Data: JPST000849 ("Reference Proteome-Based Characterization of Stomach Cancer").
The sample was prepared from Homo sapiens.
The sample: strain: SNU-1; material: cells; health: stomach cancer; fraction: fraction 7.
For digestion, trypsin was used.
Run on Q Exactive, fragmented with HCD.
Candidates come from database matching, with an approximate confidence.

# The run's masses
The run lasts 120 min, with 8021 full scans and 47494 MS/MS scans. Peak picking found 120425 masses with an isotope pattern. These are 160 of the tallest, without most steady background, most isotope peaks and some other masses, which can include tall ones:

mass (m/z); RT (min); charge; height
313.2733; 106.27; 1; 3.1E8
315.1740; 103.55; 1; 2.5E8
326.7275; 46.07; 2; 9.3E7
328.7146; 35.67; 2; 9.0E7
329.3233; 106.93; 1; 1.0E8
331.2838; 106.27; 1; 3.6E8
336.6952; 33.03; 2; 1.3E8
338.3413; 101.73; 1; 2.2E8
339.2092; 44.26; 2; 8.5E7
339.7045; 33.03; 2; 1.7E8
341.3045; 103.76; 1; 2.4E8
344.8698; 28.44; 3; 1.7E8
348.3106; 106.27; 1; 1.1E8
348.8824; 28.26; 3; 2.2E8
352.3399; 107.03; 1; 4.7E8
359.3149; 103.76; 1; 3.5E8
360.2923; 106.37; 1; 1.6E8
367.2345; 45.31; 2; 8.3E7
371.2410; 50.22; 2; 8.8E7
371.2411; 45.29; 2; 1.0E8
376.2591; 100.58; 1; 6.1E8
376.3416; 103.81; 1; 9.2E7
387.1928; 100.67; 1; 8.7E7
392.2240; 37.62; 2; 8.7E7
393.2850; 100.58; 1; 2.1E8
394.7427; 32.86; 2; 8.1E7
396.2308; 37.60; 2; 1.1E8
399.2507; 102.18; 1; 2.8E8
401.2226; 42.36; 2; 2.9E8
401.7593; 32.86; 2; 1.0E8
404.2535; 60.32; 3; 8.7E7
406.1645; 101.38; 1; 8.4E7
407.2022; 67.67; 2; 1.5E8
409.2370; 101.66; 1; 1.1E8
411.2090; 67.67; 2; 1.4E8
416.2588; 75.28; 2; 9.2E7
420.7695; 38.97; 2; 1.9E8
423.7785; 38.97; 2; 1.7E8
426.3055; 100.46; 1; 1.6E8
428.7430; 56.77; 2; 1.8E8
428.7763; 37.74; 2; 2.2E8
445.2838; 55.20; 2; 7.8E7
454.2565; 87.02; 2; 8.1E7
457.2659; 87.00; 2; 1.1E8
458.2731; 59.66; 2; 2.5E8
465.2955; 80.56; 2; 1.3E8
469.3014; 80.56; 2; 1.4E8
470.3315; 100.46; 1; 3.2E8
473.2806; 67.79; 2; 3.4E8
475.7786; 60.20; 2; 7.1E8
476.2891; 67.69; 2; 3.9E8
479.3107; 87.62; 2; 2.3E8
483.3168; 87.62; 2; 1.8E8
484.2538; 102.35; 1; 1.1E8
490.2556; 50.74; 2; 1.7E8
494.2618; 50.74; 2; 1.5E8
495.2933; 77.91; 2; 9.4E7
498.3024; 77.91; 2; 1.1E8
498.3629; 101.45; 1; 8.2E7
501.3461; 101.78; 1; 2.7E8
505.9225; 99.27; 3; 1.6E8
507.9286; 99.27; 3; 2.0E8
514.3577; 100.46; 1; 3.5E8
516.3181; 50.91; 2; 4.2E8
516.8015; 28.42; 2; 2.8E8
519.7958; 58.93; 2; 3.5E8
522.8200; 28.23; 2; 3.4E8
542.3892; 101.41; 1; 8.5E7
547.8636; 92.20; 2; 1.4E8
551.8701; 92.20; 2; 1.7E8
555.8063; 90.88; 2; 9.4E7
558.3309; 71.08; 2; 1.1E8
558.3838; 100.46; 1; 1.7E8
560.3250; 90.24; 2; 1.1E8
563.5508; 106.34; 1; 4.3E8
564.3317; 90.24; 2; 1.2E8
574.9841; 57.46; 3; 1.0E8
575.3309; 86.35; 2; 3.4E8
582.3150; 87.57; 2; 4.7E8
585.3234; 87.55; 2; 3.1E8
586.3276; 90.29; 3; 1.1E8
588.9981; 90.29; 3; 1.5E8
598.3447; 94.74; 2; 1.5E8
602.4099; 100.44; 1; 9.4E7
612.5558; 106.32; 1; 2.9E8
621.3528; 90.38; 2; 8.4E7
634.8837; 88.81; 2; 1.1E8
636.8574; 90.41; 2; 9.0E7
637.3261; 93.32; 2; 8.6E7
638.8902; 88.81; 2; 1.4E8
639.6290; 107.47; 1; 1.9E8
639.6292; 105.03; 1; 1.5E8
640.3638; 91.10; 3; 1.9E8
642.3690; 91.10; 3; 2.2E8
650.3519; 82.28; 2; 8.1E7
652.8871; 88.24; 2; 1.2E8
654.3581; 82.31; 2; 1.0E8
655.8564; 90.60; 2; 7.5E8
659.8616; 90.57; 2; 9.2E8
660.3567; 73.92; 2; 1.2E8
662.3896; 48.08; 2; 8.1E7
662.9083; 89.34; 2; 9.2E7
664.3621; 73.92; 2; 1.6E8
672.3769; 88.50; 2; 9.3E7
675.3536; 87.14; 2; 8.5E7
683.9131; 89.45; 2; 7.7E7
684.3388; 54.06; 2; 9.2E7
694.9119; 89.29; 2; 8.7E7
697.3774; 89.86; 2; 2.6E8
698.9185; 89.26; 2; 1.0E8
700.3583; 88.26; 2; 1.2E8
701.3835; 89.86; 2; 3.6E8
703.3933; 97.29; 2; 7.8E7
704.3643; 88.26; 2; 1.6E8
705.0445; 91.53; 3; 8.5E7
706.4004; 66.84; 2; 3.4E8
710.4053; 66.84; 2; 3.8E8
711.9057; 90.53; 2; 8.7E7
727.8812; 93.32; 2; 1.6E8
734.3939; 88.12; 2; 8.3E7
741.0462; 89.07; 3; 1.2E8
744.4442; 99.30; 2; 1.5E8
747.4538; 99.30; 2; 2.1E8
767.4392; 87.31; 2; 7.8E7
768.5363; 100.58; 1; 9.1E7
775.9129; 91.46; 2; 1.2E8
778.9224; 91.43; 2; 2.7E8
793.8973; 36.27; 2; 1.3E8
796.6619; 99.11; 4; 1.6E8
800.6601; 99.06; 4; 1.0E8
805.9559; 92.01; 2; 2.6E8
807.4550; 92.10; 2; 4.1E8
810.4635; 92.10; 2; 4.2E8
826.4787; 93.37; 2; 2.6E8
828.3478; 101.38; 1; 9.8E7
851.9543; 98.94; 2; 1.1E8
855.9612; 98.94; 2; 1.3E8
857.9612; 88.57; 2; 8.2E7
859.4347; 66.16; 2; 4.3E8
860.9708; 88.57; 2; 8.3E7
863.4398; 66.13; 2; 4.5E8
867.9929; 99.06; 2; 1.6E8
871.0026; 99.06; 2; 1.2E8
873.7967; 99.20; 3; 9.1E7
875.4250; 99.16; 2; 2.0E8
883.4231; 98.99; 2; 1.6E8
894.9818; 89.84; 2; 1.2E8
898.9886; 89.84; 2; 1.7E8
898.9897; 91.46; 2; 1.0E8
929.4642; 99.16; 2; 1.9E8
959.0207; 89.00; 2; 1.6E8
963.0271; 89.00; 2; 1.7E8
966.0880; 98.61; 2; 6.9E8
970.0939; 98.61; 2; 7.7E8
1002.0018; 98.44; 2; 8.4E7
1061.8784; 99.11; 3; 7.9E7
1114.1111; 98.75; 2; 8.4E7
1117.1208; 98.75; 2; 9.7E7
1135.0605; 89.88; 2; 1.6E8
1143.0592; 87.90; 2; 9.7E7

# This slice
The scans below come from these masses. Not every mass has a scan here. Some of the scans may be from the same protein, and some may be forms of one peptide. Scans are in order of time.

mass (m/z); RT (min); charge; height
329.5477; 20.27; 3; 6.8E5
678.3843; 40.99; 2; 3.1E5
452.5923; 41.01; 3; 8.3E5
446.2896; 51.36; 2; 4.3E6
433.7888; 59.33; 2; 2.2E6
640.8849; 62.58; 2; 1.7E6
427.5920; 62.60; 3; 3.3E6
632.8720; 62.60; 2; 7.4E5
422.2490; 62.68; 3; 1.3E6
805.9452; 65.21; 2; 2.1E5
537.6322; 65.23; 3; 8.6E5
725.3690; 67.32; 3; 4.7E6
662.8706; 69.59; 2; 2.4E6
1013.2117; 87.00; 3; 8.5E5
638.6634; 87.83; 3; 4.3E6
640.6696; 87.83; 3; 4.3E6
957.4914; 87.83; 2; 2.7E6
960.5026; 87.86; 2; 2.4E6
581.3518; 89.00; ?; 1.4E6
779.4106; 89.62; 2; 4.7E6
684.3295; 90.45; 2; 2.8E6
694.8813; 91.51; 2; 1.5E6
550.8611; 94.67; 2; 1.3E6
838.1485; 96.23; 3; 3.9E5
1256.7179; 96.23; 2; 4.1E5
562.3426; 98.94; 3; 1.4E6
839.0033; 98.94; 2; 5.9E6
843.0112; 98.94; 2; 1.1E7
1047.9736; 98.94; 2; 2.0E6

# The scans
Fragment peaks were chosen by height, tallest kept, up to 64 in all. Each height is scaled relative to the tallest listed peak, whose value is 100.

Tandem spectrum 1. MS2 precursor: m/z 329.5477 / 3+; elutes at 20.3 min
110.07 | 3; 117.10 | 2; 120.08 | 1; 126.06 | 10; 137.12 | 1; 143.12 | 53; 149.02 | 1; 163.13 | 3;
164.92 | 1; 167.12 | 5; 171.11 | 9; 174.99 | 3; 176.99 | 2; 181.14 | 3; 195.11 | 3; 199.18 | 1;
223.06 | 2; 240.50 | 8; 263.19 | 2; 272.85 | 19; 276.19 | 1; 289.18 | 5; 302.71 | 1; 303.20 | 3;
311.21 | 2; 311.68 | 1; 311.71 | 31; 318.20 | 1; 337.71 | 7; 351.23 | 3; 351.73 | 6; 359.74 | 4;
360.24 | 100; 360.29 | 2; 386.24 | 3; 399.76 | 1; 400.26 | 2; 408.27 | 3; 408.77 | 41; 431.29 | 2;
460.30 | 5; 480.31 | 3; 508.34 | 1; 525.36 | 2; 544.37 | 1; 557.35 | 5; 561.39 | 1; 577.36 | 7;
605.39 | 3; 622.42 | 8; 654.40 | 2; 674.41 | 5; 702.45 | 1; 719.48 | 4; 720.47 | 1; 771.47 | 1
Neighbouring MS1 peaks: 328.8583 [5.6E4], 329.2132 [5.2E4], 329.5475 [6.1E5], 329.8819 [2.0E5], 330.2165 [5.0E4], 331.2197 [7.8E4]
Shortlist:
- R(+6.02)TR(+6.02)VPPSR(+6.02): 45%
- none of these: 55%
Protein: Alpha-2A adrenergic receptor (ADRA2A, P08913), if the peptide is right
Assignments: {"163.13": "y(1)-H2O", "167.12": "PP-CO internal", "181.14": "y(1)", "195.11": "PP internal", "263.19": "b(4)++", "302.71": "b(5)-H2O++", "303.20": "b(5)-NH3++", "311.71": "b(5)++", "351.23": "b(6)-H2O++", "351.73": "b(6)-NH3++", "360.24": "b(6)++", "460.30": "TR(+6.02)VP internal", "508.34": "b(4)-NH3", "525.36": "b(4)", "605.39": "b(5)-NH3", "622.42": "b(5)", "702.45": "b(6)-NH3"}

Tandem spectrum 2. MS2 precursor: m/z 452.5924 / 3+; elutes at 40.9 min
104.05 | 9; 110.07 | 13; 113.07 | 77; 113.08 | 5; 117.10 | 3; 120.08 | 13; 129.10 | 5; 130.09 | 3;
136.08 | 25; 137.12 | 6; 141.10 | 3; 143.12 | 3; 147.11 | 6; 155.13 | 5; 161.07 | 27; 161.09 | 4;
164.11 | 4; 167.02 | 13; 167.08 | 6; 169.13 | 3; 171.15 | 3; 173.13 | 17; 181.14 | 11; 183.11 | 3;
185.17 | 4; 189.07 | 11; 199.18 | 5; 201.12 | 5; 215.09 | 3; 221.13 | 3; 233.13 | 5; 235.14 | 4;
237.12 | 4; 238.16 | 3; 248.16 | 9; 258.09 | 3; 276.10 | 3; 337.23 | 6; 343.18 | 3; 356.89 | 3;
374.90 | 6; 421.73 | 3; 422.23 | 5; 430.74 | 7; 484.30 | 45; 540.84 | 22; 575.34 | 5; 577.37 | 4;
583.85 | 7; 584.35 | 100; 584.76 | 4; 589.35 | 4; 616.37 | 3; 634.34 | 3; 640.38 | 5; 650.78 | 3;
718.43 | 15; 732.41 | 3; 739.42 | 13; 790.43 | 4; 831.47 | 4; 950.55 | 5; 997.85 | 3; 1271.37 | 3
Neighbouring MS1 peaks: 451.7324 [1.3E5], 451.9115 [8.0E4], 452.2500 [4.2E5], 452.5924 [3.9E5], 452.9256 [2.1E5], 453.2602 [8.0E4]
Shortlist:
- GMSISR(+6.02)PNAVVGR(+6.02): 99%
Protein: Beta-1,4-galactosyltransferase 1 (B4GALT1, P15291)
Assignments: {"104.05": "immonium M", "161.07": "a(2)", "164.11": "y(1)-NH3", "173.13": "SI-CO internal", "181.14": "y(1)", "183.11": "SI-H2O internal", "189.07": "b(2)", "201.12": "SI internal", "221.13": "y(2)-NH3", "238.16": "y(2)", "258.09": "b(3)-H2O", "276.10": "b(3)", "337.23": "y(3)", "484.30": "y(9)++", "540.84": "y(10)++", "584.35": "y(11)++", "718.43": "y(7)", "950.55": "y(9)-NH3"}

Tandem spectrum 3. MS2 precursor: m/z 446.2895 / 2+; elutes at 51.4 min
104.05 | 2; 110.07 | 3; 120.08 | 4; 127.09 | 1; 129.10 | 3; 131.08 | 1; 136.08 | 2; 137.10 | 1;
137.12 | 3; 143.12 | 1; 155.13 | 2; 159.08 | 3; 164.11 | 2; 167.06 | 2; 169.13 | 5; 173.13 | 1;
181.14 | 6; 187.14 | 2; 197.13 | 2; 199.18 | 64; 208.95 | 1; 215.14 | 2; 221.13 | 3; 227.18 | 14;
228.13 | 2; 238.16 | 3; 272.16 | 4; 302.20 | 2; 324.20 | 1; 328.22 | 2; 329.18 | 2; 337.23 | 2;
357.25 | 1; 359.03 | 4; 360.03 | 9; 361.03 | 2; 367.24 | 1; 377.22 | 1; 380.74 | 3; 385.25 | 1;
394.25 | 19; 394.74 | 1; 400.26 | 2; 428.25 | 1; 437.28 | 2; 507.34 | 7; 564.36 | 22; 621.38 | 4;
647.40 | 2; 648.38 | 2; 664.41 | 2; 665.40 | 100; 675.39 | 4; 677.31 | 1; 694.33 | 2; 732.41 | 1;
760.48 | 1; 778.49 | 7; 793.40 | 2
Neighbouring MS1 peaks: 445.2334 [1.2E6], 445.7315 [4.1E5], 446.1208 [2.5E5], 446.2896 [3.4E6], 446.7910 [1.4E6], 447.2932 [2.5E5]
Shortlist:
- LITGLGVGR(+6.02): 99%
Protein: Myb-binding protein 1A (MYBBP1A, Q9BQG0)
Assignments: {"131.08": "TG-CO internal", "159.08": "TG internal", "164.11": "y(1)-NH3", "181.14": "y(1)", "187.14": "IT-CO internal", "197.13": "IT-H2O internal", "199.18": "a(2)", "215.14": "IT internal", "221.13": "y(2)-NH3", "227.18": "b(2)", "228.13": "GLG internal", "238.16": "y(2)", "272.16": "ITG internal", "324.20": "y(7)-H2O++", "328.22": "b(3)", "329.18": "TGLG internal", "337.23": "y(3)", "357.25": "a(4)", "367.24": "b(4)-H2O", "377.22": "y(4)-NH3", "380.74": "y(8)-H2O++", "385.25": "b(4)", "394.25": "y(4)", "437.28": "precursor-H2O++", "507.34": "y(5)", "564.36": "y(6)", "647.40": "y(7)-H2O", "648.38": "y(7)-NH3", "665.40": "y(7)", "760.48": "y(8)-H2O", "778.49": "y(8)"}

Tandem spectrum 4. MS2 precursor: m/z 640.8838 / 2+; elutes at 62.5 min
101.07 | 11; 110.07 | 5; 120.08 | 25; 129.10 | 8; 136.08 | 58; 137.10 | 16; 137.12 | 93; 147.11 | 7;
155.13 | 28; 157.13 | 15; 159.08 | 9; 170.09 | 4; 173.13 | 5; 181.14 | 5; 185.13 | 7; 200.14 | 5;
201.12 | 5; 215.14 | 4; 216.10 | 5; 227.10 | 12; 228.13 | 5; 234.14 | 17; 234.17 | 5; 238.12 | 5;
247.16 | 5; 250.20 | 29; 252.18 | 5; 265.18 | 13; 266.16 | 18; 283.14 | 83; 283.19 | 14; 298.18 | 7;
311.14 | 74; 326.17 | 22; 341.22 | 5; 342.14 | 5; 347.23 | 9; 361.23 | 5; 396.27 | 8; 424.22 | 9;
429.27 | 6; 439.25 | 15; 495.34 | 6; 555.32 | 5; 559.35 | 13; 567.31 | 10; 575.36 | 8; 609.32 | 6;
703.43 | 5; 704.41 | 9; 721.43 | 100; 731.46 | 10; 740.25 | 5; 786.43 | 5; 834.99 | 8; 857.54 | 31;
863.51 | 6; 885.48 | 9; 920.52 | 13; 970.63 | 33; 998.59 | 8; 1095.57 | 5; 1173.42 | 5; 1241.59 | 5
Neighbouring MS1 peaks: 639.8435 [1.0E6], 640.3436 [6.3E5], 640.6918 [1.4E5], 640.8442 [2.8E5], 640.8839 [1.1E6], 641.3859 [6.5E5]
Shortlist:
- YFLK(+8.01)PEVLQK(+8.01): 99%
Protein: Neutral cholesterol ester hydrolase 1 (NCEH1, Q6PIU2)
Assignments: {"101.07": "immonium Q", "120.08": "immonium F", "136.08": "immonium Y", "137.12": "y(1)-H2O", "155.13": "y(1)", "227.10": "PE internal", "250.20": "LK(+8.01) internal", "265.18": "y(2)-H2O", "266.16": "y(2)-NH3", "283.14": "a(2)", "283.19": "y(2)", "311.14": "b(2)", "326.17": "PEV internal", "341.22": "VLQ internal", "361.23": "y(6)++", "396.27": "y(3)", "424.22": "b(3)", "429.27": "y(7)++", "439.25": "PEVL internal", "495.34": "y(4)", "559.35": "y(9)++", "567.31": "PEVLQ internal", "703.43": "y(6)-H2O", "704.41": "y(6)-NH3", "721.43": "y(6)", "786.43": "b(6)", "857.54": "y(7)", "885.48": "b(7)", "970.63": "y(8)", "998.59": "b(8)"}

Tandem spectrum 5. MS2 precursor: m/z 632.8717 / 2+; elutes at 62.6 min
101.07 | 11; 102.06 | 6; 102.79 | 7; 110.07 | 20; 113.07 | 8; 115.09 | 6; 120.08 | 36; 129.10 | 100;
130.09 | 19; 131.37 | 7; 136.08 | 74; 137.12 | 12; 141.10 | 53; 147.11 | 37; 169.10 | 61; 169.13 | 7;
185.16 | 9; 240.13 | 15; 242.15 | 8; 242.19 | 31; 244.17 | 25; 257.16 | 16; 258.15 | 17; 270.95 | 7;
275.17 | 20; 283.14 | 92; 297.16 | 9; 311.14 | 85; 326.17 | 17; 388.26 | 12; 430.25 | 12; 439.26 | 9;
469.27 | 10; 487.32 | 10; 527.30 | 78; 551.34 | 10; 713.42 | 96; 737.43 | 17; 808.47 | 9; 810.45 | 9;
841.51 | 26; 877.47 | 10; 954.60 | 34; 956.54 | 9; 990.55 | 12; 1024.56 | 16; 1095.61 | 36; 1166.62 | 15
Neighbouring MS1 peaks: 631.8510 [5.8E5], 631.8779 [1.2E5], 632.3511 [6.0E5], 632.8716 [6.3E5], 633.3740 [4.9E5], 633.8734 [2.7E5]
Relative to scan 4, this peptide measures about 16.02 Da lighter. Recurring here: that scan's b(2). Moved by the same mass, divided by the ion's charge: scan 4's y(7) to 841.51, y(8) to 954.60, y(9)++ to 551.34.
Shortlist:
- YFLKPEVLQK: 99%
Protein: Neutral cholesterol ester hydrolase 1 (NCEH1, Q6PIU2)
Assignments: {"101.07": "immonium Q", "102.06": "immonium E", "120.08": "immonium F", "129.10": "y(1)-H2O", "130.09": "y(1)-NH3", "136.08": "immonium Y", "147.11": "y(1)", "242.15": "LQ internal", "242.19": "LK internal", "257.16": "y(2)-H2O", "258.15": "y(2)-NH3", "275.17": "y(2)", "283.14": "a(2)", "311.14": "b(2)", "326.17": "PEV internal", "388.26": "y(3)", "430.25": "b(7)-H2O++", "439.26": "PEVL internal", "487.32": "y(4)", "551.34": "y(9)++", "713.42": "y(6)", "841.51": "y(7)", "877.47": "b(7)", "954.60": "y(8)", "990.55": "b(8)"}

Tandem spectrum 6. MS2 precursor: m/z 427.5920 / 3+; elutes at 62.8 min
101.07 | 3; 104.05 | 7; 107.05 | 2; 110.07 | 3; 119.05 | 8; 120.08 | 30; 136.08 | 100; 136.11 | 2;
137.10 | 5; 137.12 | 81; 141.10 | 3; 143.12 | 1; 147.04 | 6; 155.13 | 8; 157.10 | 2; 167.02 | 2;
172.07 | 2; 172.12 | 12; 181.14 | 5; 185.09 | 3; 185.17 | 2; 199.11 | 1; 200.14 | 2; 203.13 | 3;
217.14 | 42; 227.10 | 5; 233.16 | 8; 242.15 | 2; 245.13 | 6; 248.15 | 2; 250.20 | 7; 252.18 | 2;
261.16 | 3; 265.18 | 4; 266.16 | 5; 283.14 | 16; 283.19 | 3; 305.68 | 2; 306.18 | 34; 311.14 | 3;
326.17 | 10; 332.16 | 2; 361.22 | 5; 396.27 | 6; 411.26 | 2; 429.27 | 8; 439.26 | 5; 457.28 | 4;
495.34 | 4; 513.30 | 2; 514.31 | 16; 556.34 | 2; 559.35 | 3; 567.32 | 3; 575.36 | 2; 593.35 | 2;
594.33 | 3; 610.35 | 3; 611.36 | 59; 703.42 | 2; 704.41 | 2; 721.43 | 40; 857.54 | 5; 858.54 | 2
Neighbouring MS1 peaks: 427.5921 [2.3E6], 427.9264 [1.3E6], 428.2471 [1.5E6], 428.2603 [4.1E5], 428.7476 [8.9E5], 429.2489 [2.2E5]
Same neutral mass as scan 4, in a different charge state and at about the same time. Recurring here: that scan's y(2), y(3), y(4), y(6), y(6)++, y(7), y(7)++ and y(9)++.
Shortlist:
- YFLK(+8.01)PEVLQK(+8.01): 99%
Protein: Neutral cholesterol ester hydrolase 1 (NCEH1, Q6PIU2)
Assignments: {"101.07": "immonium Q", "120.08": "immonium F", "136.08": "immonium Y", "137.12": "y(1)-H2O", "155.13": "y(1)", "265.18": "y(2)-H2O", "266.16": "y(2)-NH3", "283.14": "a(2)", "283.19": "y(2)", "311.14": "b(2)", "326.17": "PEV internal", "361.22": "y(6)++", "396.27": "y(3)", "429.27": "y(7)++", "439.26": "PEVL internal", "495.34": "y(4)", "559.35": "y(9)++", "703.42": "y(6)-H2O", "704.41": "y(6)-NH3", "721.43": "y(6)", "857.54": "y(7)"}

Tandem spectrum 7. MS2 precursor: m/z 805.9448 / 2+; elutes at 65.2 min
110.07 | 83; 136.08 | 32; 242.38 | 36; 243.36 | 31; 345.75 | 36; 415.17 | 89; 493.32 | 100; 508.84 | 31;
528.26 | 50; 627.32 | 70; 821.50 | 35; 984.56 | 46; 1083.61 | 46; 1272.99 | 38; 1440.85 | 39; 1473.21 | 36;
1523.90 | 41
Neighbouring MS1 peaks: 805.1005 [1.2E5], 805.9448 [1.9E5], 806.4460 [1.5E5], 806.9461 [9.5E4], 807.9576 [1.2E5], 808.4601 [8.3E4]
Shortlist:
- YNHLVYSQIPAAVK(+8.01): 90%
Protein: E3 ubiquitin-protein ligase UBR5 (UBR5, O95071)
Assignments: {"110.07": "immonium H", "136.08": "immonium Y", "415.17": "b(3)", "493.32": "y(5)", "528.26": "b(4)", "627.32": "b(5)", "821.50": "y(8)", "984.56": "y(9)", "1083.61": "y(10)"}

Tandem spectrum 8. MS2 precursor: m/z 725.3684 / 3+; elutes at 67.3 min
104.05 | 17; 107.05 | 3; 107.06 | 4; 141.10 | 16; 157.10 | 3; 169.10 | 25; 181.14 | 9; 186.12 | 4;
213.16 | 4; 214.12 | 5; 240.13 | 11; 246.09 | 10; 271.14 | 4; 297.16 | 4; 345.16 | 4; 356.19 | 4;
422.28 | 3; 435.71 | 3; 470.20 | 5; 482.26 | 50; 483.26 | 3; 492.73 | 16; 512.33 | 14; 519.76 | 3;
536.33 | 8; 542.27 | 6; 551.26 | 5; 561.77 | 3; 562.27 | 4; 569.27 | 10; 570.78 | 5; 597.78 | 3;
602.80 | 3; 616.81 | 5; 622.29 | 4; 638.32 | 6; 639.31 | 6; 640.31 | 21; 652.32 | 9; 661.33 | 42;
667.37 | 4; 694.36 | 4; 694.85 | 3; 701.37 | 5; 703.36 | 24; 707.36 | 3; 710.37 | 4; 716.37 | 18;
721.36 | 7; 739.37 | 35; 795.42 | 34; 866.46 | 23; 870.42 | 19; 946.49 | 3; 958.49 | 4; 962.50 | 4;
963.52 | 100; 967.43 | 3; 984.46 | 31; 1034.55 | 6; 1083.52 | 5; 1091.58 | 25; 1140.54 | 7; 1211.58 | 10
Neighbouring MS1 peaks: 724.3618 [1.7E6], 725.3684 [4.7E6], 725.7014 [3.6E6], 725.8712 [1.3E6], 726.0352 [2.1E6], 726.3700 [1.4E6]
Shortlist:
- SGSHTVAVMNVGAPAAGMNAAVR(+6.02): 99%
Protein: ATP-dependent 6-phosphofructokinase, muscle type (PFKM, P08237)
Assignments: {"104.05": "immonium M", "141.10": "AP-CO internal", "157.10": "VG internal", "169.10": "AP internal", "181.14": "y(1)", "186.12": "NV-CO internal", "214.12": "NV internal", "240.13": "APA internal", "246.09": "MN internal", "271.14": "NVG internal", "297.16": "GAPA internal", "345.16": "VMN internal", "356.19": "NAAV internal", "422.28": "y(4)", "435.71": "b(9)++", "470.20": "b(5)", "482.26": "y(10)++", "492.73": "b(10)++", "536.33": "y(5)", "542.27": "b(11)++", "551.26": "b(6)-H2O", "561.77": "b(12)-H2O++", "562.27": "b(12)-NH3++", "569.27": "b(6)", "570.78": "b(12)++", "597.78": "b(13)-NH3++", "622.29": "b(7)-H2O", "640.31": "b(7)", "667.37": "y(6)", "707.36": "y(7)-NH3", "739.37": "b(8)", "795.42": "y(8)", "866.46": "y(9)", "870.42": "b(9)", "946.49": "y(10)-NH3", "963.52": "y(10)", "967.43": "b(10)-NH3", "984.46": "b(10)", "1034.55": "y(11)", "1083.52": "b(11)", "1091.58": "y(12)", "1140.54": "b(12)", "1211.58": "b(13)"}

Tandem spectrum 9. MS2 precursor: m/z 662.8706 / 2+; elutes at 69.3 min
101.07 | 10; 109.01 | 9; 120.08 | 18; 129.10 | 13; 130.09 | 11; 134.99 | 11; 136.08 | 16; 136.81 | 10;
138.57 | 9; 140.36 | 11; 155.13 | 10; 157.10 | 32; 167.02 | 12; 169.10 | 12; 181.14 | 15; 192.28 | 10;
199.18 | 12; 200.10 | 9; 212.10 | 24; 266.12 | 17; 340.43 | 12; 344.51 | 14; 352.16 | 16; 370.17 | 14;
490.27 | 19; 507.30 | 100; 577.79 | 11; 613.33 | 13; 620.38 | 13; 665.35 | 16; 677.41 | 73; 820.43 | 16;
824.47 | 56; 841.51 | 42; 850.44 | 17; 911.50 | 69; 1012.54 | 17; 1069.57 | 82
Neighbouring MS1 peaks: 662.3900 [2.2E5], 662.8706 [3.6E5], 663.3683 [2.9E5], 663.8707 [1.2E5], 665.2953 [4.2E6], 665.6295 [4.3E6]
Shortlist:
- VGVGTSFGLPQTR(+6.02): 99%
Protein: Lipopolysaccharide-responsive and beige-like anchor protein (LRBA, P50851)
Assignments: {"101.07": "immonium Q", "120.08": "immonium F", "129.10": "a(2)", "157.10": "b(2)", "181.14": "y(1)", "490.27": "y(4)-NH3", "507.30": "y(4)", "613.33": "y(12)++", "620.38": "y(5)", "677.41": "y(6)", "824.47": "y(7)", "911.50": "y(8)", "1012.54": "y(9)", "1069.57": "y(10)"}

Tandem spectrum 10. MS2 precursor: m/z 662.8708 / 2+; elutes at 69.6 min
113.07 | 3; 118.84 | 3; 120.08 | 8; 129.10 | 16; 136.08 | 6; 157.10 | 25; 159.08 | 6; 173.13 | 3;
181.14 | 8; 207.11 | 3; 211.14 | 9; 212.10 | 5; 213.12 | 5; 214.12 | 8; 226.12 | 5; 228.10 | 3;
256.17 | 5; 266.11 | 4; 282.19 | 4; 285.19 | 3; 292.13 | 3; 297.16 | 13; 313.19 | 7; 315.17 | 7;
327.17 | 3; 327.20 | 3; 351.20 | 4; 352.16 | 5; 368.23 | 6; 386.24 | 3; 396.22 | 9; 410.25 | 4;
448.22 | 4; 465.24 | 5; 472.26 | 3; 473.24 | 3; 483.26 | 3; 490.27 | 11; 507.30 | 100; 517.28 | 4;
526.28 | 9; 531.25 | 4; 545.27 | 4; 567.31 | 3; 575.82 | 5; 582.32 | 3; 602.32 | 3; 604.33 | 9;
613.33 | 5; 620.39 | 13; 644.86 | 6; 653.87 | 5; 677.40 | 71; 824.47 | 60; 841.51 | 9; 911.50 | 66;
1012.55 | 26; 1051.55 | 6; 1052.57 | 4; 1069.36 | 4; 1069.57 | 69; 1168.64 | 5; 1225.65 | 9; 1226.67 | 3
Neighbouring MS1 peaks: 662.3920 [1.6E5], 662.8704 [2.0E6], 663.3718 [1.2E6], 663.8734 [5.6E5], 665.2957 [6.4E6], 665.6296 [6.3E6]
The same precursor as scan 9 and at about the same time. Shared peaks include scan 9's y(4), y(5), y(6), y(7), y(8), y(9), y(10) and y(12)++.
Shortlist:
- VGVGTSFGLPQTR(+6.02): 99%
Protein: Lipopolysaccharide-responsive and beige-like anchor protein (LRBA, P50851)
Assignments: {"120.08": "immonium F", "129.10": "a(2)", "157.10": "b(2)", "159.08": "GT internal", "181.14": "y(1)", "211.14": "LP internal", "214.12": "GVG internal", "226.12": "PQ internal", "256.17": "b(3)", "282.19": "y(2)", "285.19": "a(4)", "292.13": "SFG internal", "313.19": "b(4)", "315.17": "GVGT internal", "327.17": "PQT internal", "396.22": "b(5)-H2O", "410.25": "y(3)", "483.26": "b(6)-H2O", "490.27": "y(4)-NH3", "507.30": "y(4)", "526.28": "y(10)-H2O++", "575.82": "y(11)-H2O++", "604.33": "y(12)-H2O++", "613.33": "y(12)++", "620.39": "y(5)", "653.87": "precursor-H2O++", "677.40": "y(6)", "824.47": "y(7)", "911.50": "y(8)", "1012.55": "y(9)", "1069.57": "y(10)", "1168.64": "y(11)"}

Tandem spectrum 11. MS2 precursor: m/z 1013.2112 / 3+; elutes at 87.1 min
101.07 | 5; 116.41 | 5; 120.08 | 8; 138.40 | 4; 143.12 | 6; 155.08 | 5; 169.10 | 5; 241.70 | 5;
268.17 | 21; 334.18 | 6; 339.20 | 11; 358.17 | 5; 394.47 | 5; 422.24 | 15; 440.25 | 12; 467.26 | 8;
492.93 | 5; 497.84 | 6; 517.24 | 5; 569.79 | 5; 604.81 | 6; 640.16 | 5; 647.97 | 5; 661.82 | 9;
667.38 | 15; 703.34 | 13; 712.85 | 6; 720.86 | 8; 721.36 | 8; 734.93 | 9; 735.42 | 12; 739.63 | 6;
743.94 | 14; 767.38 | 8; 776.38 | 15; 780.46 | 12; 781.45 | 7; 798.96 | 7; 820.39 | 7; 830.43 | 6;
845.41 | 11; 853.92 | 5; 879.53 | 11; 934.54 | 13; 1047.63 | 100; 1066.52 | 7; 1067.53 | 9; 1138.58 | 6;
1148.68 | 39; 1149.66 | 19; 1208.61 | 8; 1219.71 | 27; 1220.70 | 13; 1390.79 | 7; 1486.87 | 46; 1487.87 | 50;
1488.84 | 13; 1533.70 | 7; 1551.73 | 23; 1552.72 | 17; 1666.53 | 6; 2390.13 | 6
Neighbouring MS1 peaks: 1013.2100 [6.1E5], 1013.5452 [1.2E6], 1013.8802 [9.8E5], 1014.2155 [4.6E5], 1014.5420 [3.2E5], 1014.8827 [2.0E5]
Shortlist:
- FPSNSPVTHVAANTQPGLATPAVITVTANR(+6.02): 90%
Protein: Lipopolysaccharide-responsive and beige-like anchor protein (LRBA, P50851)
Assignments: {"101.07": "immonium Q", "120.08": "immonium F", "155.08": "PG internal", "169.10": "PA internal", "268.17": "PGL internal", "339.20": "PGLA internal", "358.17": "AANT internal", "440.25": "PGLAT internal", "467.26": "y(4)", "604.81": "b(12)++", "661.82": "b(13)++", "667.38": "y(6)", "703.34": "b(14)-H2O++", "734.93": "y(15)-H2O++", "735.42": "y(15)-NH3++", "743.94": "y(15)++", "767.38": "b(15)-H2O++", "776.38": "b(15)++", "780.46": "y(7)", "798.96": "y(16)-H2O++", "879.53": "y(8)", "1047.63": "y(10)", "1066.52": "b(10)", "1067.53": "b(10) isotope", "1148.68": "y(11)", "1208.61": "b(12)", "1219.71": "y(12)", "1486.87": "y(15)", "1487.87": "y(15) isotope", "1551.73": "b(15)"}

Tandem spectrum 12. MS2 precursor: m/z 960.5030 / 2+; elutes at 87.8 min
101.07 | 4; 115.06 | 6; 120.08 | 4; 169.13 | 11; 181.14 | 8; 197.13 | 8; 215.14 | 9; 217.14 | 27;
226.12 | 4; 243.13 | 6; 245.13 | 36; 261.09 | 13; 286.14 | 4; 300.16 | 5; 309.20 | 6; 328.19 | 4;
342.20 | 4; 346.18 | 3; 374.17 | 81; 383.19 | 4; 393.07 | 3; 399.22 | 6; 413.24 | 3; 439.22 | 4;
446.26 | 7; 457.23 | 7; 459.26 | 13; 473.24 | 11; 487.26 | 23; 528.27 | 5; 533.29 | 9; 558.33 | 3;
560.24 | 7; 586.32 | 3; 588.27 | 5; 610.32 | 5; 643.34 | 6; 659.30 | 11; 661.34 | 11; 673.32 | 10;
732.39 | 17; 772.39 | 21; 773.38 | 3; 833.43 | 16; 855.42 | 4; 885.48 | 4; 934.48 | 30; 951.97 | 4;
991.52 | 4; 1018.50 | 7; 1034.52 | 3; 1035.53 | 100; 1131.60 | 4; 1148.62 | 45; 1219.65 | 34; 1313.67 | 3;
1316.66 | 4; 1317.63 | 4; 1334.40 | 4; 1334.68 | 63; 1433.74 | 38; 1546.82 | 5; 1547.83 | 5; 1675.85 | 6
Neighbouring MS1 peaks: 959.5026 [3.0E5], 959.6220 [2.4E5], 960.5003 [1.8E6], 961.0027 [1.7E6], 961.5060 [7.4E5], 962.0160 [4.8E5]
Shortlist:
- IMEIVDAITTTAQSHQR(+6.02): 99%
Protein: ATP-dependent 6-phosphofructokinase, muscle type (PFKM, P08237)
Assignments: {"101.07": "immonium Q", "181.14": "y(1)", "197.13": "IT-H2O internal", "215.14": "IT internal", "217.14": "a(2)", "243.13": "EI internal", "245.13": "b(2)", "261.09": "ME internal", "286.14": "VDA internal", "300.16": "DAI internal", "309.20": "y(2)", "328.19": "IVD internal", "342.20": "EIV internal", "346.18": "a(3)", "374.17": "b(3)", "399.22": "IVDA internal", "446.26": "y(3)", "457.23": "EIVD internal", "459.26": "a(4)", "473.24": "MEIV internal", "487.26": "b(4)", "533.29": "y(4)", "610.32": "y(11)++", "643.34": "y(5)-H2O", "661.34": "y(5)", "732.39": "y(6)", "772.39": "b(7)", "833.43": "y(7)", "885.48": "b(8)", "934.48": "y(8)", "1018.50": "y(9)-NH3", "1035.53": "y(9)", "1148.62": "y(10)", "1219.65": "y(11)", "1316.66": "y(12)-H2O", "1334.68": "y(12)", "1433.74": "y(13)", "1546.82": "y(14)", "1547.83": "y(14) isotope", "1675.85": "y(15)"}

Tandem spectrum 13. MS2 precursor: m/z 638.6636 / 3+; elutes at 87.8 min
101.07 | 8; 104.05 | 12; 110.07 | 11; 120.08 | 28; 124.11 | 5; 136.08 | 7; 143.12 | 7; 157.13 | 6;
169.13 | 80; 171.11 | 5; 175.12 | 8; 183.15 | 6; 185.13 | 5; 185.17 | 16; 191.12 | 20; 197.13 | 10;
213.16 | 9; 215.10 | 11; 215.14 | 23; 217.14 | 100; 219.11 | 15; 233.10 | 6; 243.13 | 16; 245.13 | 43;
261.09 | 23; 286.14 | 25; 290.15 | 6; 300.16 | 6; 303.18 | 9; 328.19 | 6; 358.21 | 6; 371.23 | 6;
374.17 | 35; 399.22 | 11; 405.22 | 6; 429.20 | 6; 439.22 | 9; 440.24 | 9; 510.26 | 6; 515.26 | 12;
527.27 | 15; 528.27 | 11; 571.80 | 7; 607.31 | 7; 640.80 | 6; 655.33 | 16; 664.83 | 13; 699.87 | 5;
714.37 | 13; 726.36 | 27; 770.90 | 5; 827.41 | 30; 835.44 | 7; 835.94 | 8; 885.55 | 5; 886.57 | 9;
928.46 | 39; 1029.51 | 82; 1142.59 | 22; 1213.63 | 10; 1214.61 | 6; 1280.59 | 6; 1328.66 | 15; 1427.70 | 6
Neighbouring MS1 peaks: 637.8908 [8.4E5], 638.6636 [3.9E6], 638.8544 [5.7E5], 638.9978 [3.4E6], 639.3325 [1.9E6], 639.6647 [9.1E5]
Relative to scan 12, the neutral mass is about 6.02 Da lighter. Shared peaks include scan 12's b(2) and b(3). Moved by the same mass: scan 12's y(1) to 175.12, y(2) to 303.18, y(3) to 440.24, y(4) to 527.27, y(5) to 655.33.
Shortlist:
- IMEIVDAITTTAQSHQR: 95%
Protein: ATP-dependent 6-phosphofructokinase, muscle type (PFKM, P08237)
Assignments: {"101.07": "immonium Q", "104.05": "immonium M", "110.07": "immonium H", "157.13": "AI-CO internal", "175.12": "y(1)", "185.13": "AI internal", "185.17": "IV-CO internal", "197.13": "IT-H2O internal", "213.16": "IV internal", "215.10": "VD internal", "215.14": "IT internal", "217.14": "a(2)", "233.10": "ME-CO internal", "243.13": "EI internal", "245.13": "b(2)", "261.09": "ME internal", "286.14": "VDA internal", "300.16": "DAI internal", "303.18": "y(2)", "328.19": "IVD internal", "374.17": "b(3)", "399.22": "IVDA internal", "440.24": "y(3)", "515.26": "y(9)++", "527.27": "y(4)", "571.80": "y(10)++", "607.31": "y(11)++", "655.33": "y(5)", "664.83": "y(12)++", "714.37": "y(13)++", "726.36": "y(6)", "827.41": "y(7)", "835.44": "y(15)++", "835.94": "y(15)++ isotope", "928.46": "y(8)", "1029.51": "y(9)", "1142.59": "y(10)", "1213.63": "y(11)", "1328.66": "y(12)"}

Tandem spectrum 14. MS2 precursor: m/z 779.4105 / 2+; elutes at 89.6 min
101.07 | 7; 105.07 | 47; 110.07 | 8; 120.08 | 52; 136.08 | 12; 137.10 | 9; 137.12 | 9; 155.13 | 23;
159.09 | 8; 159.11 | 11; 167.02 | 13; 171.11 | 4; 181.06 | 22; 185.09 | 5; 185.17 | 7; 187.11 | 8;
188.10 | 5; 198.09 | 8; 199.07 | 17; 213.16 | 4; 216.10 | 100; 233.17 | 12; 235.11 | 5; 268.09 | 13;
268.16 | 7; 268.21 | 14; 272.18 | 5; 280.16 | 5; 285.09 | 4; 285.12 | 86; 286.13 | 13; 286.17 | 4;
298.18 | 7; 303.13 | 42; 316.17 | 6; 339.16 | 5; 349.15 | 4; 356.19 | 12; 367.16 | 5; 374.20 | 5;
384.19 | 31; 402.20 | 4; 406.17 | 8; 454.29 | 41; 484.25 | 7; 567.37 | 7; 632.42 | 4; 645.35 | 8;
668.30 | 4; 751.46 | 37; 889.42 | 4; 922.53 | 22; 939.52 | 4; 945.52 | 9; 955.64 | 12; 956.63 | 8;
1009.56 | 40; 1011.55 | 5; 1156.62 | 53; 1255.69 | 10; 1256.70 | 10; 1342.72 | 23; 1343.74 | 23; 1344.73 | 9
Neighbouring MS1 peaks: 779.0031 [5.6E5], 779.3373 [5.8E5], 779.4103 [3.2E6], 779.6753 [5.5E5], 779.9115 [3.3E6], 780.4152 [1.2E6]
Shortlist:
- SQSVFSGNPSIWLK(+8.01): 99%
Protein: Transmembrane protein 214 (TMEM214, Q6NUQ4)
Assignments: {"101.07": "immonium Q", "120.08": "immonium F", "137.12": "y(1)-H2O", "155.13": "y(1)", "159.09": "immonium W", "159.11": "SV-CO internal", "185.09": "PS internal", "187.11": "SV internal", "188.10": "a(2)", "198.09": "b(2)-H2O", "199.07": "b(2)-NH3", "216.10": "b(2)", "235.11": "FS internal", "268.21": "y(2)", "280.16": "PSI-H2O internal", "285.12": "b(3)-H2O", "298.18": "PSI internal", "303.13": "b(3)", "374.20": "a(4)", "384.19": "b(4)-H2O", "402.20": "b(4)", "406.17": "FSGN internal", "454.29": "y(3)", "484.25": "PSIW internal", "567.37": "y(4)", "751.46": "y(6)", "922.53": "y(8)", "1009.56": "y(9)", "1156.62": "y(10)", "1255.69": "y(11)", "1256.70": "y(11) isotope", "1342.72": "y(12)"}

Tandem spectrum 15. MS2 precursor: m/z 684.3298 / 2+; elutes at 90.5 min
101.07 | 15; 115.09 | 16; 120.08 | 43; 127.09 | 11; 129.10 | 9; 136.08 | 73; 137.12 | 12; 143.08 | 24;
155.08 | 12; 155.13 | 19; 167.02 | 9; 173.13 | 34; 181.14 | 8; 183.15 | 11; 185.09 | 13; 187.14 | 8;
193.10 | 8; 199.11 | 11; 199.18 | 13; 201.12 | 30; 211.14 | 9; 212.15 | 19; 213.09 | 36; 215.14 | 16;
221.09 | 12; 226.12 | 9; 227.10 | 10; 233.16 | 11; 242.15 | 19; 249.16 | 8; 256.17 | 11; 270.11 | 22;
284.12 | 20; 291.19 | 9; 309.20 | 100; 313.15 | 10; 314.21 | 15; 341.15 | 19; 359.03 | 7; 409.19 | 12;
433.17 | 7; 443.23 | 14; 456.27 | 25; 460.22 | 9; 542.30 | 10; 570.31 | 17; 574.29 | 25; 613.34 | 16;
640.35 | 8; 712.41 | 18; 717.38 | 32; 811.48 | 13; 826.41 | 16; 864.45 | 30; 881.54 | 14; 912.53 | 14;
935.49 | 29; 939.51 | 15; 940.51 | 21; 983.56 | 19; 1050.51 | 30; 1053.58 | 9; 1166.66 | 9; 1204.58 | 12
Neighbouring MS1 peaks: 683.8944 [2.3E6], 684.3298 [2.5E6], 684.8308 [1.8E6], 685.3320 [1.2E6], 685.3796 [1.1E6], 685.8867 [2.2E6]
Shortlist:
- YGPDAFFNFPGK(+8.01): 99%
Protein: Lipopolysaccharide-responsive and beige-like anchor protein (LRBA, P50851)
Assignments: {"120.08": "immonium F", "127.09": "GP-CO internal", "136.08": "immonium Y", "137.12": "y(1)-H2O", "155.08": "GP internal", "155.13": "y(1)", "185.09": "PD-CO internal", "193.10": "a(2)", "212.15": "y(2)", "213.09": "PD internal", "221.09": "b(2)", "270.11": "GPD internal", "284.12": "PDA internal", "291.19": "y(3)-H2O", "309.20": "y(3)", "341.15": "GPDA internal", "409.19": "FFN internal", "433.17": "b(4)", "456.27": "y(4)", "570.31": "y(5)", "574.29": "y(10)++", "717.38": "y(6)", "864.45": "y(7)", "935.49": "y(8)", "1050.51": "y(9)", "1204.58": "y(11)"}

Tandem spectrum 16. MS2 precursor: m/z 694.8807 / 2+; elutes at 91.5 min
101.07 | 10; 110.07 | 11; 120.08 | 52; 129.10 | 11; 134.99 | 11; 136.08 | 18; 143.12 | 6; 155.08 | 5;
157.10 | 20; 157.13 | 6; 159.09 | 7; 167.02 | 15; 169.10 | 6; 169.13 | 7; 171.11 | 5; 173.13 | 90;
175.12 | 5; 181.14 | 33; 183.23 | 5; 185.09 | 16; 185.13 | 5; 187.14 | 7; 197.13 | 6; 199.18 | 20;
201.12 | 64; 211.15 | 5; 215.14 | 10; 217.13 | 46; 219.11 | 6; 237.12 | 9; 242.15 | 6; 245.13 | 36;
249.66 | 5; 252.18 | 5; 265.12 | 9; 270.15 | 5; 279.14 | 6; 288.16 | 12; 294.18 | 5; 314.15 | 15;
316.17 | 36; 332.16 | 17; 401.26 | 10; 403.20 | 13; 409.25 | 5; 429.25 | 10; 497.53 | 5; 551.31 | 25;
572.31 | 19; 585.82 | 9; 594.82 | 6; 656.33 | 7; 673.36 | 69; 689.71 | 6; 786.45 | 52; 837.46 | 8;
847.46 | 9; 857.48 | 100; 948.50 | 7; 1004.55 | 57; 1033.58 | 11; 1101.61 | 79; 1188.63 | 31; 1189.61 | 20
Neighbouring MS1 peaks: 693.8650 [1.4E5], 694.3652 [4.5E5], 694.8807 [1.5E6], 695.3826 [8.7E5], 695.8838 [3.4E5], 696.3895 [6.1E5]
Shortlist:
- SLSPFAITYLDR(+6.02): 99%
Protein: Transmembrane protein 214 (TMEM214, Q6NUQ4)
Assignments: {"120.08": "immonium F", "136.08": "immonium Y", "157.10": "SP-CO internal", "157.13": "AI-CO internal", "173.13": "a(2)", "181.14": "y(1)", "185.09": "SP internal", "185.13": "AI internal", "187.14": "IT-CO internal", "197.13": "IT-H2O internal", "201.12": "b(2)", "215.14": "IT internal", "217.13": "PF-CO internal", "219.11": "FA internal", "237.12": "TY-CO internal", "245.13": "PF internal", "265.12": "TY internal", "270.15": "b(3)-H2O", "279.14": "y(2)-NH3", "288.16": "b(3)", "314.15": "SPF-H2O internal", "316.17": "PFA internal", "332.16": "SPF internal", "403.20": "SPFA internal", "409.25": "y(3)", "429.25": "y(7)++", "551.31": "y(9)++", "572.31": "y(4)", "585.82": "y(10)-H2O++", "594.82": "y(10)++", "673.36": "y(5)", "786.45": "y(6)", "857.48": "y(7)", "1004.55": "y(8)", "1101.61": "y(9)", "1188.63": "y(10)"}

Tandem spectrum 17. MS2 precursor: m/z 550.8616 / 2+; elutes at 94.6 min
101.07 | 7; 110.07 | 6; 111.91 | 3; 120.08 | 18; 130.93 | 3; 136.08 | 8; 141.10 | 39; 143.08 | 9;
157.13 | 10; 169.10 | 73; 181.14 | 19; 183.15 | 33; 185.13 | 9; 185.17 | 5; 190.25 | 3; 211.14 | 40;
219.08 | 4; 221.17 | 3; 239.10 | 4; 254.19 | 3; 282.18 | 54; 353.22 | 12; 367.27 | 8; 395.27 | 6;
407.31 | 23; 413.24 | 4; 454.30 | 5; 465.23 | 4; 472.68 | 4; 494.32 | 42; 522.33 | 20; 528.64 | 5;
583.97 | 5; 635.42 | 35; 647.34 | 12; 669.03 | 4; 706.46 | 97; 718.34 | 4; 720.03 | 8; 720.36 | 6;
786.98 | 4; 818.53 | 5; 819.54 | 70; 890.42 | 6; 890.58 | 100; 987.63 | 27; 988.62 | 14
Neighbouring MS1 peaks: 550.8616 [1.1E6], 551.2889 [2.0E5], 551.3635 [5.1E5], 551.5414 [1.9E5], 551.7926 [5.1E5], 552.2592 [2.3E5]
Shortlist:
- LPAIALDLLR(+6.02): 99%
Protein: Myb-binding protein 1A (MYBBP1A, Q9BQG0)
Assignments: {"141.10": "PA-CO internal", "157.13": "AI-CO internal", "169.10": "PA internal", "181.14": "y(1)", "183.15": "a(2)", "185.13": "AI internal", "211.14": "b(2)", "254.19": "a(3)", "282.18": "b(3)", "353.22": "PAIA internal", "367.27": "a(4)", "395.27": "b(4)", "407.31": "y(3)", "413.24": "IALD internal", "494.32": "y(9)++", "522.33": "y(4)", "635.42": "y(5)", "706.46": "y(6)", "819.54": "y(7)", "890.58": "y(8)", "987.63": "y(9)"}

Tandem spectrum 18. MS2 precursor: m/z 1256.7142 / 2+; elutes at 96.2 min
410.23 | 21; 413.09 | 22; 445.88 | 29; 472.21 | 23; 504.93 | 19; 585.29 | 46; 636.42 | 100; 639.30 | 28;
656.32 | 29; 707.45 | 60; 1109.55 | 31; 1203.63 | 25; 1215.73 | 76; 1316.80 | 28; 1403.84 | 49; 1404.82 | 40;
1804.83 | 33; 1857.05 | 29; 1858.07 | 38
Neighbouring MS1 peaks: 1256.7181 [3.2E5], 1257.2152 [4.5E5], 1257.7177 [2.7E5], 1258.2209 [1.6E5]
Shortlist:
- DLENLAGPVSLSTPAQLVAPSVVVK(+8.01): 90%
Protein: Lipopolysaccharide-responsive and beige-like anchor protein (LRBA, P50851)
Assignments: {"472.21": "b(4)", "585.29": "b(5)", "636.42": "y(6)", "639.30": "b(6)-NH3", "656.32": "b(6)", "707.45": "y(7)", "1215.73": "y(12)", "1316.80": "y(13)", "1403.84": "y(14)"}

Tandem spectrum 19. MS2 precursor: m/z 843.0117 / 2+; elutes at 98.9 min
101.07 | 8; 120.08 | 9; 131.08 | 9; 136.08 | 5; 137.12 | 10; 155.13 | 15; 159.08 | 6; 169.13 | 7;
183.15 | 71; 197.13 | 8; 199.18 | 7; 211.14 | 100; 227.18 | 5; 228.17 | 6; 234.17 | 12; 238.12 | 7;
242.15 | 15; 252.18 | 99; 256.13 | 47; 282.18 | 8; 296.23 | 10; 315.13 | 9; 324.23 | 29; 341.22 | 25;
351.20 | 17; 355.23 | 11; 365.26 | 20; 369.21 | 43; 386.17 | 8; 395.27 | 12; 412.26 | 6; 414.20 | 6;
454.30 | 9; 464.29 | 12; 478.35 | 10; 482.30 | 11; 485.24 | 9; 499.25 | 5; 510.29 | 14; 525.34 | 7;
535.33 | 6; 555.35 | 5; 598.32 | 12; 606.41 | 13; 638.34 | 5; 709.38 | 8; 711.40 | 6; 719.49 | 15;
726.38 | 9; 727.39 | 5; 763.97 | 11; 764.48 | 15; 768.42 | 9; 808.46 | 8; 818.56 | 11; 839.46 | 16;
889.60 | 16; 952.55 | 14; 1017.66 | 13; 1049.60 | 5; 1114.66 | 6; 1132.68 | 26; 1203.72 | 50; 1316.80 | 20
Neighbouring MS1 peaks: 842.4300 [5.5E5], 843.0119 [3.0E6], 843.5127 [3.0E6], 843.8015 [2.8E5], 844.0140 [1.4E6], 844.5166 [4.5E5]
Shortlist:
- SAPLIADQAVLQLLPK(+8.01): 99%
Protein: Neutral cholesterol ester hydrolase 1 (NCEH1, Q6PIU2)
Assignments: {"101.07": "immonium Q", "131.08": "a(2)", "137.12": "y(1)-H2O", "155.13": "y(1)", "159.08": "b(2)", "183.15": "PL-CO internal", "199.18": "LI-CO internal", "211.14": "PL internal", "227.18": "LI internal", "234.17": "y(2)-H2O", "238.12": "b(3)-H2O", "242.15": "LQ internal", "252.18": "y(2)", "256.13": "b(3)", "282.18": "APL internal", "315.13": "ADQ internal", "324.23": "PLI internal", "341.22": "a(4)", "351.20": "b(4)-H2O", "355.23": "LQL internal", "365.26": "y(3)", "369.21": "b(4)", "386.17": "ADQA internal", "395.27": "APLI internal", "412.26": "QAVL internal", "414.20": "DQAV internal", "454.30": "a(5)", "464.29": "b(5)-H2O", "478.35": "y(4)", "482.30": "b(5)", "510.29": "PLIAD internal", "535.33": "b(6)-H2O", "606.41": "y(5)", "719.49": "y(6)", "763.97": "y(14)++", "764.48": "y(14)++ isotope", "818.56": "y(7)", "889.60": "y(8)", "1017.66": "y(9)", "1132.68": "y(10)", "1203.72": "y(11)", "1316.80": "y(12)"}

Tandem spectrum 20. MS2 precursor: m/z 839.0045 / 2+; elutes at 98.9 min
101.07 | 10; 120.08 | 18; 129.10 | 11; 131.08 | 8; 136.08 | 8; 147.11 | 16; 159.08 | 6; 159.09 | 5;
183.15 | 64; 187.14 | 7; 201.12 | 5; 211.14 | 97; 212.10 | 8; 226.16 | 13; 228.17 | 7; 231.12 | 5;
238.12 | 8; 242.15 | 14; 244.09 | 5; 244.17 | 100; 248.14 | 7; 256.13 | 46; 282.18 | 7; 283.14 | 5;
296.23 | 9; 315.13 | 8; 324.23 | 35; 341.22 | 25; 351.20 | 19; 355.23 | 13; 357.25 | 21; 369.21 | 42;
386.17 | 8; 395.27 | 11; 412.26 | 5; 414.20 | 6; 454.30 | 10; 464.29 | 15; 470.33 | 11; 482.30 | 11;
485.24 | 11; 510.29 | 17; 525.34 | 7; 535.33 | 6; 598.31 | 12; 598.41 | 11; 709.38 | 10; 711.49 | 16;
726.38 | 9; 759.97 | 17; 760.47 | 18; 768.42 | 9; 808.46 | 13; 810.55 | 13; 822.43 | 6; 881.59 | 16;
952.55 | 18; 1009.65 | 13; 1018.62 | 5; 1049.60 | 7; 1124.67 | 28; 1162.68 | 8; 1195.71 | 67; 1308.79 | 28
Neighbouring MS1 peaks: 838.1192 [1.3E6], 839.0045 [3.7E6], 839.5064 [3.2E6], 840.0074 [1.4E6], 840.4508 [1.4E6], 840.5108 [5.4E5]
Compared with scan 19, this peptide measures about 8.01 Da lighter. The peaks in common include scan 19's b(2), b(3), b(4) and b(5). Shifted by that mass: scan 19's y(1) to 147.11, y(2) to 244.17, y(3) to 357.25, y(4) to 470.33, y(7) to 810.55.
Shortlist:
- SAPLIADQAVLQLLPK: 99%
Protein: Neutral cholesterol ester hydrolase 1 (NCEH1, Q6PIU2)
Assignments: {"101.07": "immonium Q", "129.10": "y(1)-H2O", "131.08": "a(2)", "147.11": "y(1)", "159.08": "b(2)", "183.15": "PL-CO internal", "211.14": "PL internal", "226.16": "y(2)-H2O", "238.12": "b(3)-H2O", "242.15": "LQ internal", "244.09": "DQ internal", "244.17": "y(2)", "256.13": "b(3)", "282.18": "APL internal", "315.13": "ADQ internal", "324.23": "PLI internal", "341.22": "a(4)", "351.20": "b(4)-H2O", "355.23": "LQL internal", "357.25": "y(3)", "369.21": "b(4)", "386.17": "ADQA internal", "395.27": "APLI internal", "412.26": "QAVL internal", "414.20": "DQAV internal", "454.30": "a(5)", "464.29": "b(5)-H2O", "470.33": "y(4)", "482.30": "b(5)", "510.29": "PLIAD internal", "535.33": "b(6)-H2O", "759.97": "y(14)++", "760.47": "y(14)++ isotope", "810.55": "y(7)", "1009.65": "y(9)", "1124.67": "y(10)", "1195.71": "y(11)", "1308.79": "y(12)"}

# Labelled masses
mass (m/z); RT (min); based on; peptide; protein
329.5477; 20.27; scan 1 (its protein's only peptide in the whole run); R(+6.02)TR(+6.02)VPPSR(+6.02) (only a guess); ADRA2A, if the peptide is right (rests on one peptide)
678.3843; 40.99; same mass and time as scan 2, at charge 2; GMSISR(+6.02)PNAVVGR(+6.02); B4GALT1
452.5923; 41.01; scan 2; GMSISR(+6.02)PNAVVGR(+6.02); B4GALT1
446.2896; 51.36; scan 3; LITGLGVGR(+6.02); MYBBP1A
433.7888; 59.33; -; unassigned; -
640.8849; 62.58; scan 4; YFLK(+8.01)PEVLQK(+8.01); NCEH1
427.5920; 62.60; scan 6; YFLK(+8.01)PEVLQK(+8.01); NCEH1
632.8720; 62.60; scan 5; YFLKPEVLQK; NCEH1
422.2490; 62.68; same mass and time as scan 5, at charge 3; YFLKPEVLQK; NCEH1
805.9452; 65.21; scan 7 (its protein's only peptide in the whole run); YNHLVYSQIPAAVK(+8.01); UBR5 (rests on one peptide)
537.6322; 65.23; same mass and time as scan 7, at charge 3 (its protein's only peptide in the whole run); YNHLVYSQIPAAVK(+8.01); UBR5 (rests on one peptide)
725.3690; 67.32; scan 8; SGSHTVAVMNVGAPAAGMNAAVR(+6.02); PFKM
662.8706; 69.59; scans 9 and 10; VGVGTSFGLPQTR(+6.02); LRBA
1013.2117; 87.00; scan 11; FPSNSPVTHVAANTQPGLATPAVITVTANR(+6.02); LRBA
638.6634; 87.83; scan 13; IMEIVDAITTTAQSHQR; PFKM
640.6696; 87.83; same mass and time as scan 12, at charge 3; IMEIVDAITTTAQSHQR(+6.02); PFKM
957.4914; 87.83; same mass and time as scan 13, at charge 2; IMEIVDAITTTAQSHQR; PFKM
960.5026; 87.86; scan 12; IMEIVDAITTTAQSHQR(+6.02); PFKM
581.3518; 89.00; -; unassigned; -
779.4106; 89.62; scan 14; SQSVFSGNPSIWLK(+8.01); TMEM214
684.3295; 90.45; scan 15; YGPDAFFNFPGK(+8.01); LRBA
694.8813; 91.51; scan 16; SLSPFAITYLDR(+6.02); TMEM214
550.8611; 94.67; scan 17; LPAIALDLLR(+6.02); MYBBP1A
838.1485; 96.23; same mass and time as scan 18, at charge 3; DLENLAGPVSLSTPAQLVAPSVVVK(+8.01); LRBA
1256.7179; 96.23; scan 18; DLENLAGPVSLSTPAQLVAPSVVVK(+8.01); LRBA
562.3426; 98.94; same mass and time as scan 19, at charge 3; SAPLIADQAVLQLLPK(+8.01); NCEH1
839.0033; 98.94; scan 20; SAPLIADQAVLQLLPK; NCEH1
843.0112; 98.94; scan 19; SAPLIADQAVLQLLPK(+8.01); NCEH1
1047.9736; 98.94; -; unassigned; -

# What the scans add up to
- Scans 3 and 17: 2 peptides of Myb-binding protein 1A (MYBBP1A, Q9BQG0). These scans cover residues 77-85 and 264-273 of its 1328 residues.
- Scans 4, 5, 6, 19 and 20: 2 peptides of Neutral cholesterol ester hydrolase 1 (NCEH1, Q6PIU2). These scans cover residues 168-177 and 324-339 of its 408 residues.
- Scans 8, 12 and 13: 2 peptides of ATP-dependent 6-phosphofructokinase, muscle type (PFKM, P08237). These scans cover residues 185-201 and 398-420 of its 780 residues.
- Scans 9, 10, 11, 15 and 18: 4 peptides of Lipopolysaccharide-responsive and beige-like anchor protein (LRBA, P50851). These scans cover residues 201-212, 2070-2094, 2183-2195 and 2514-2543 of its 2863 residues.
- Scans 14 and 16: 2 peptides of Transmembrane protein 214 (TMEM214, Q6NUQ4). These scans cover residues 130-143 and 289-300 of its 689 residues.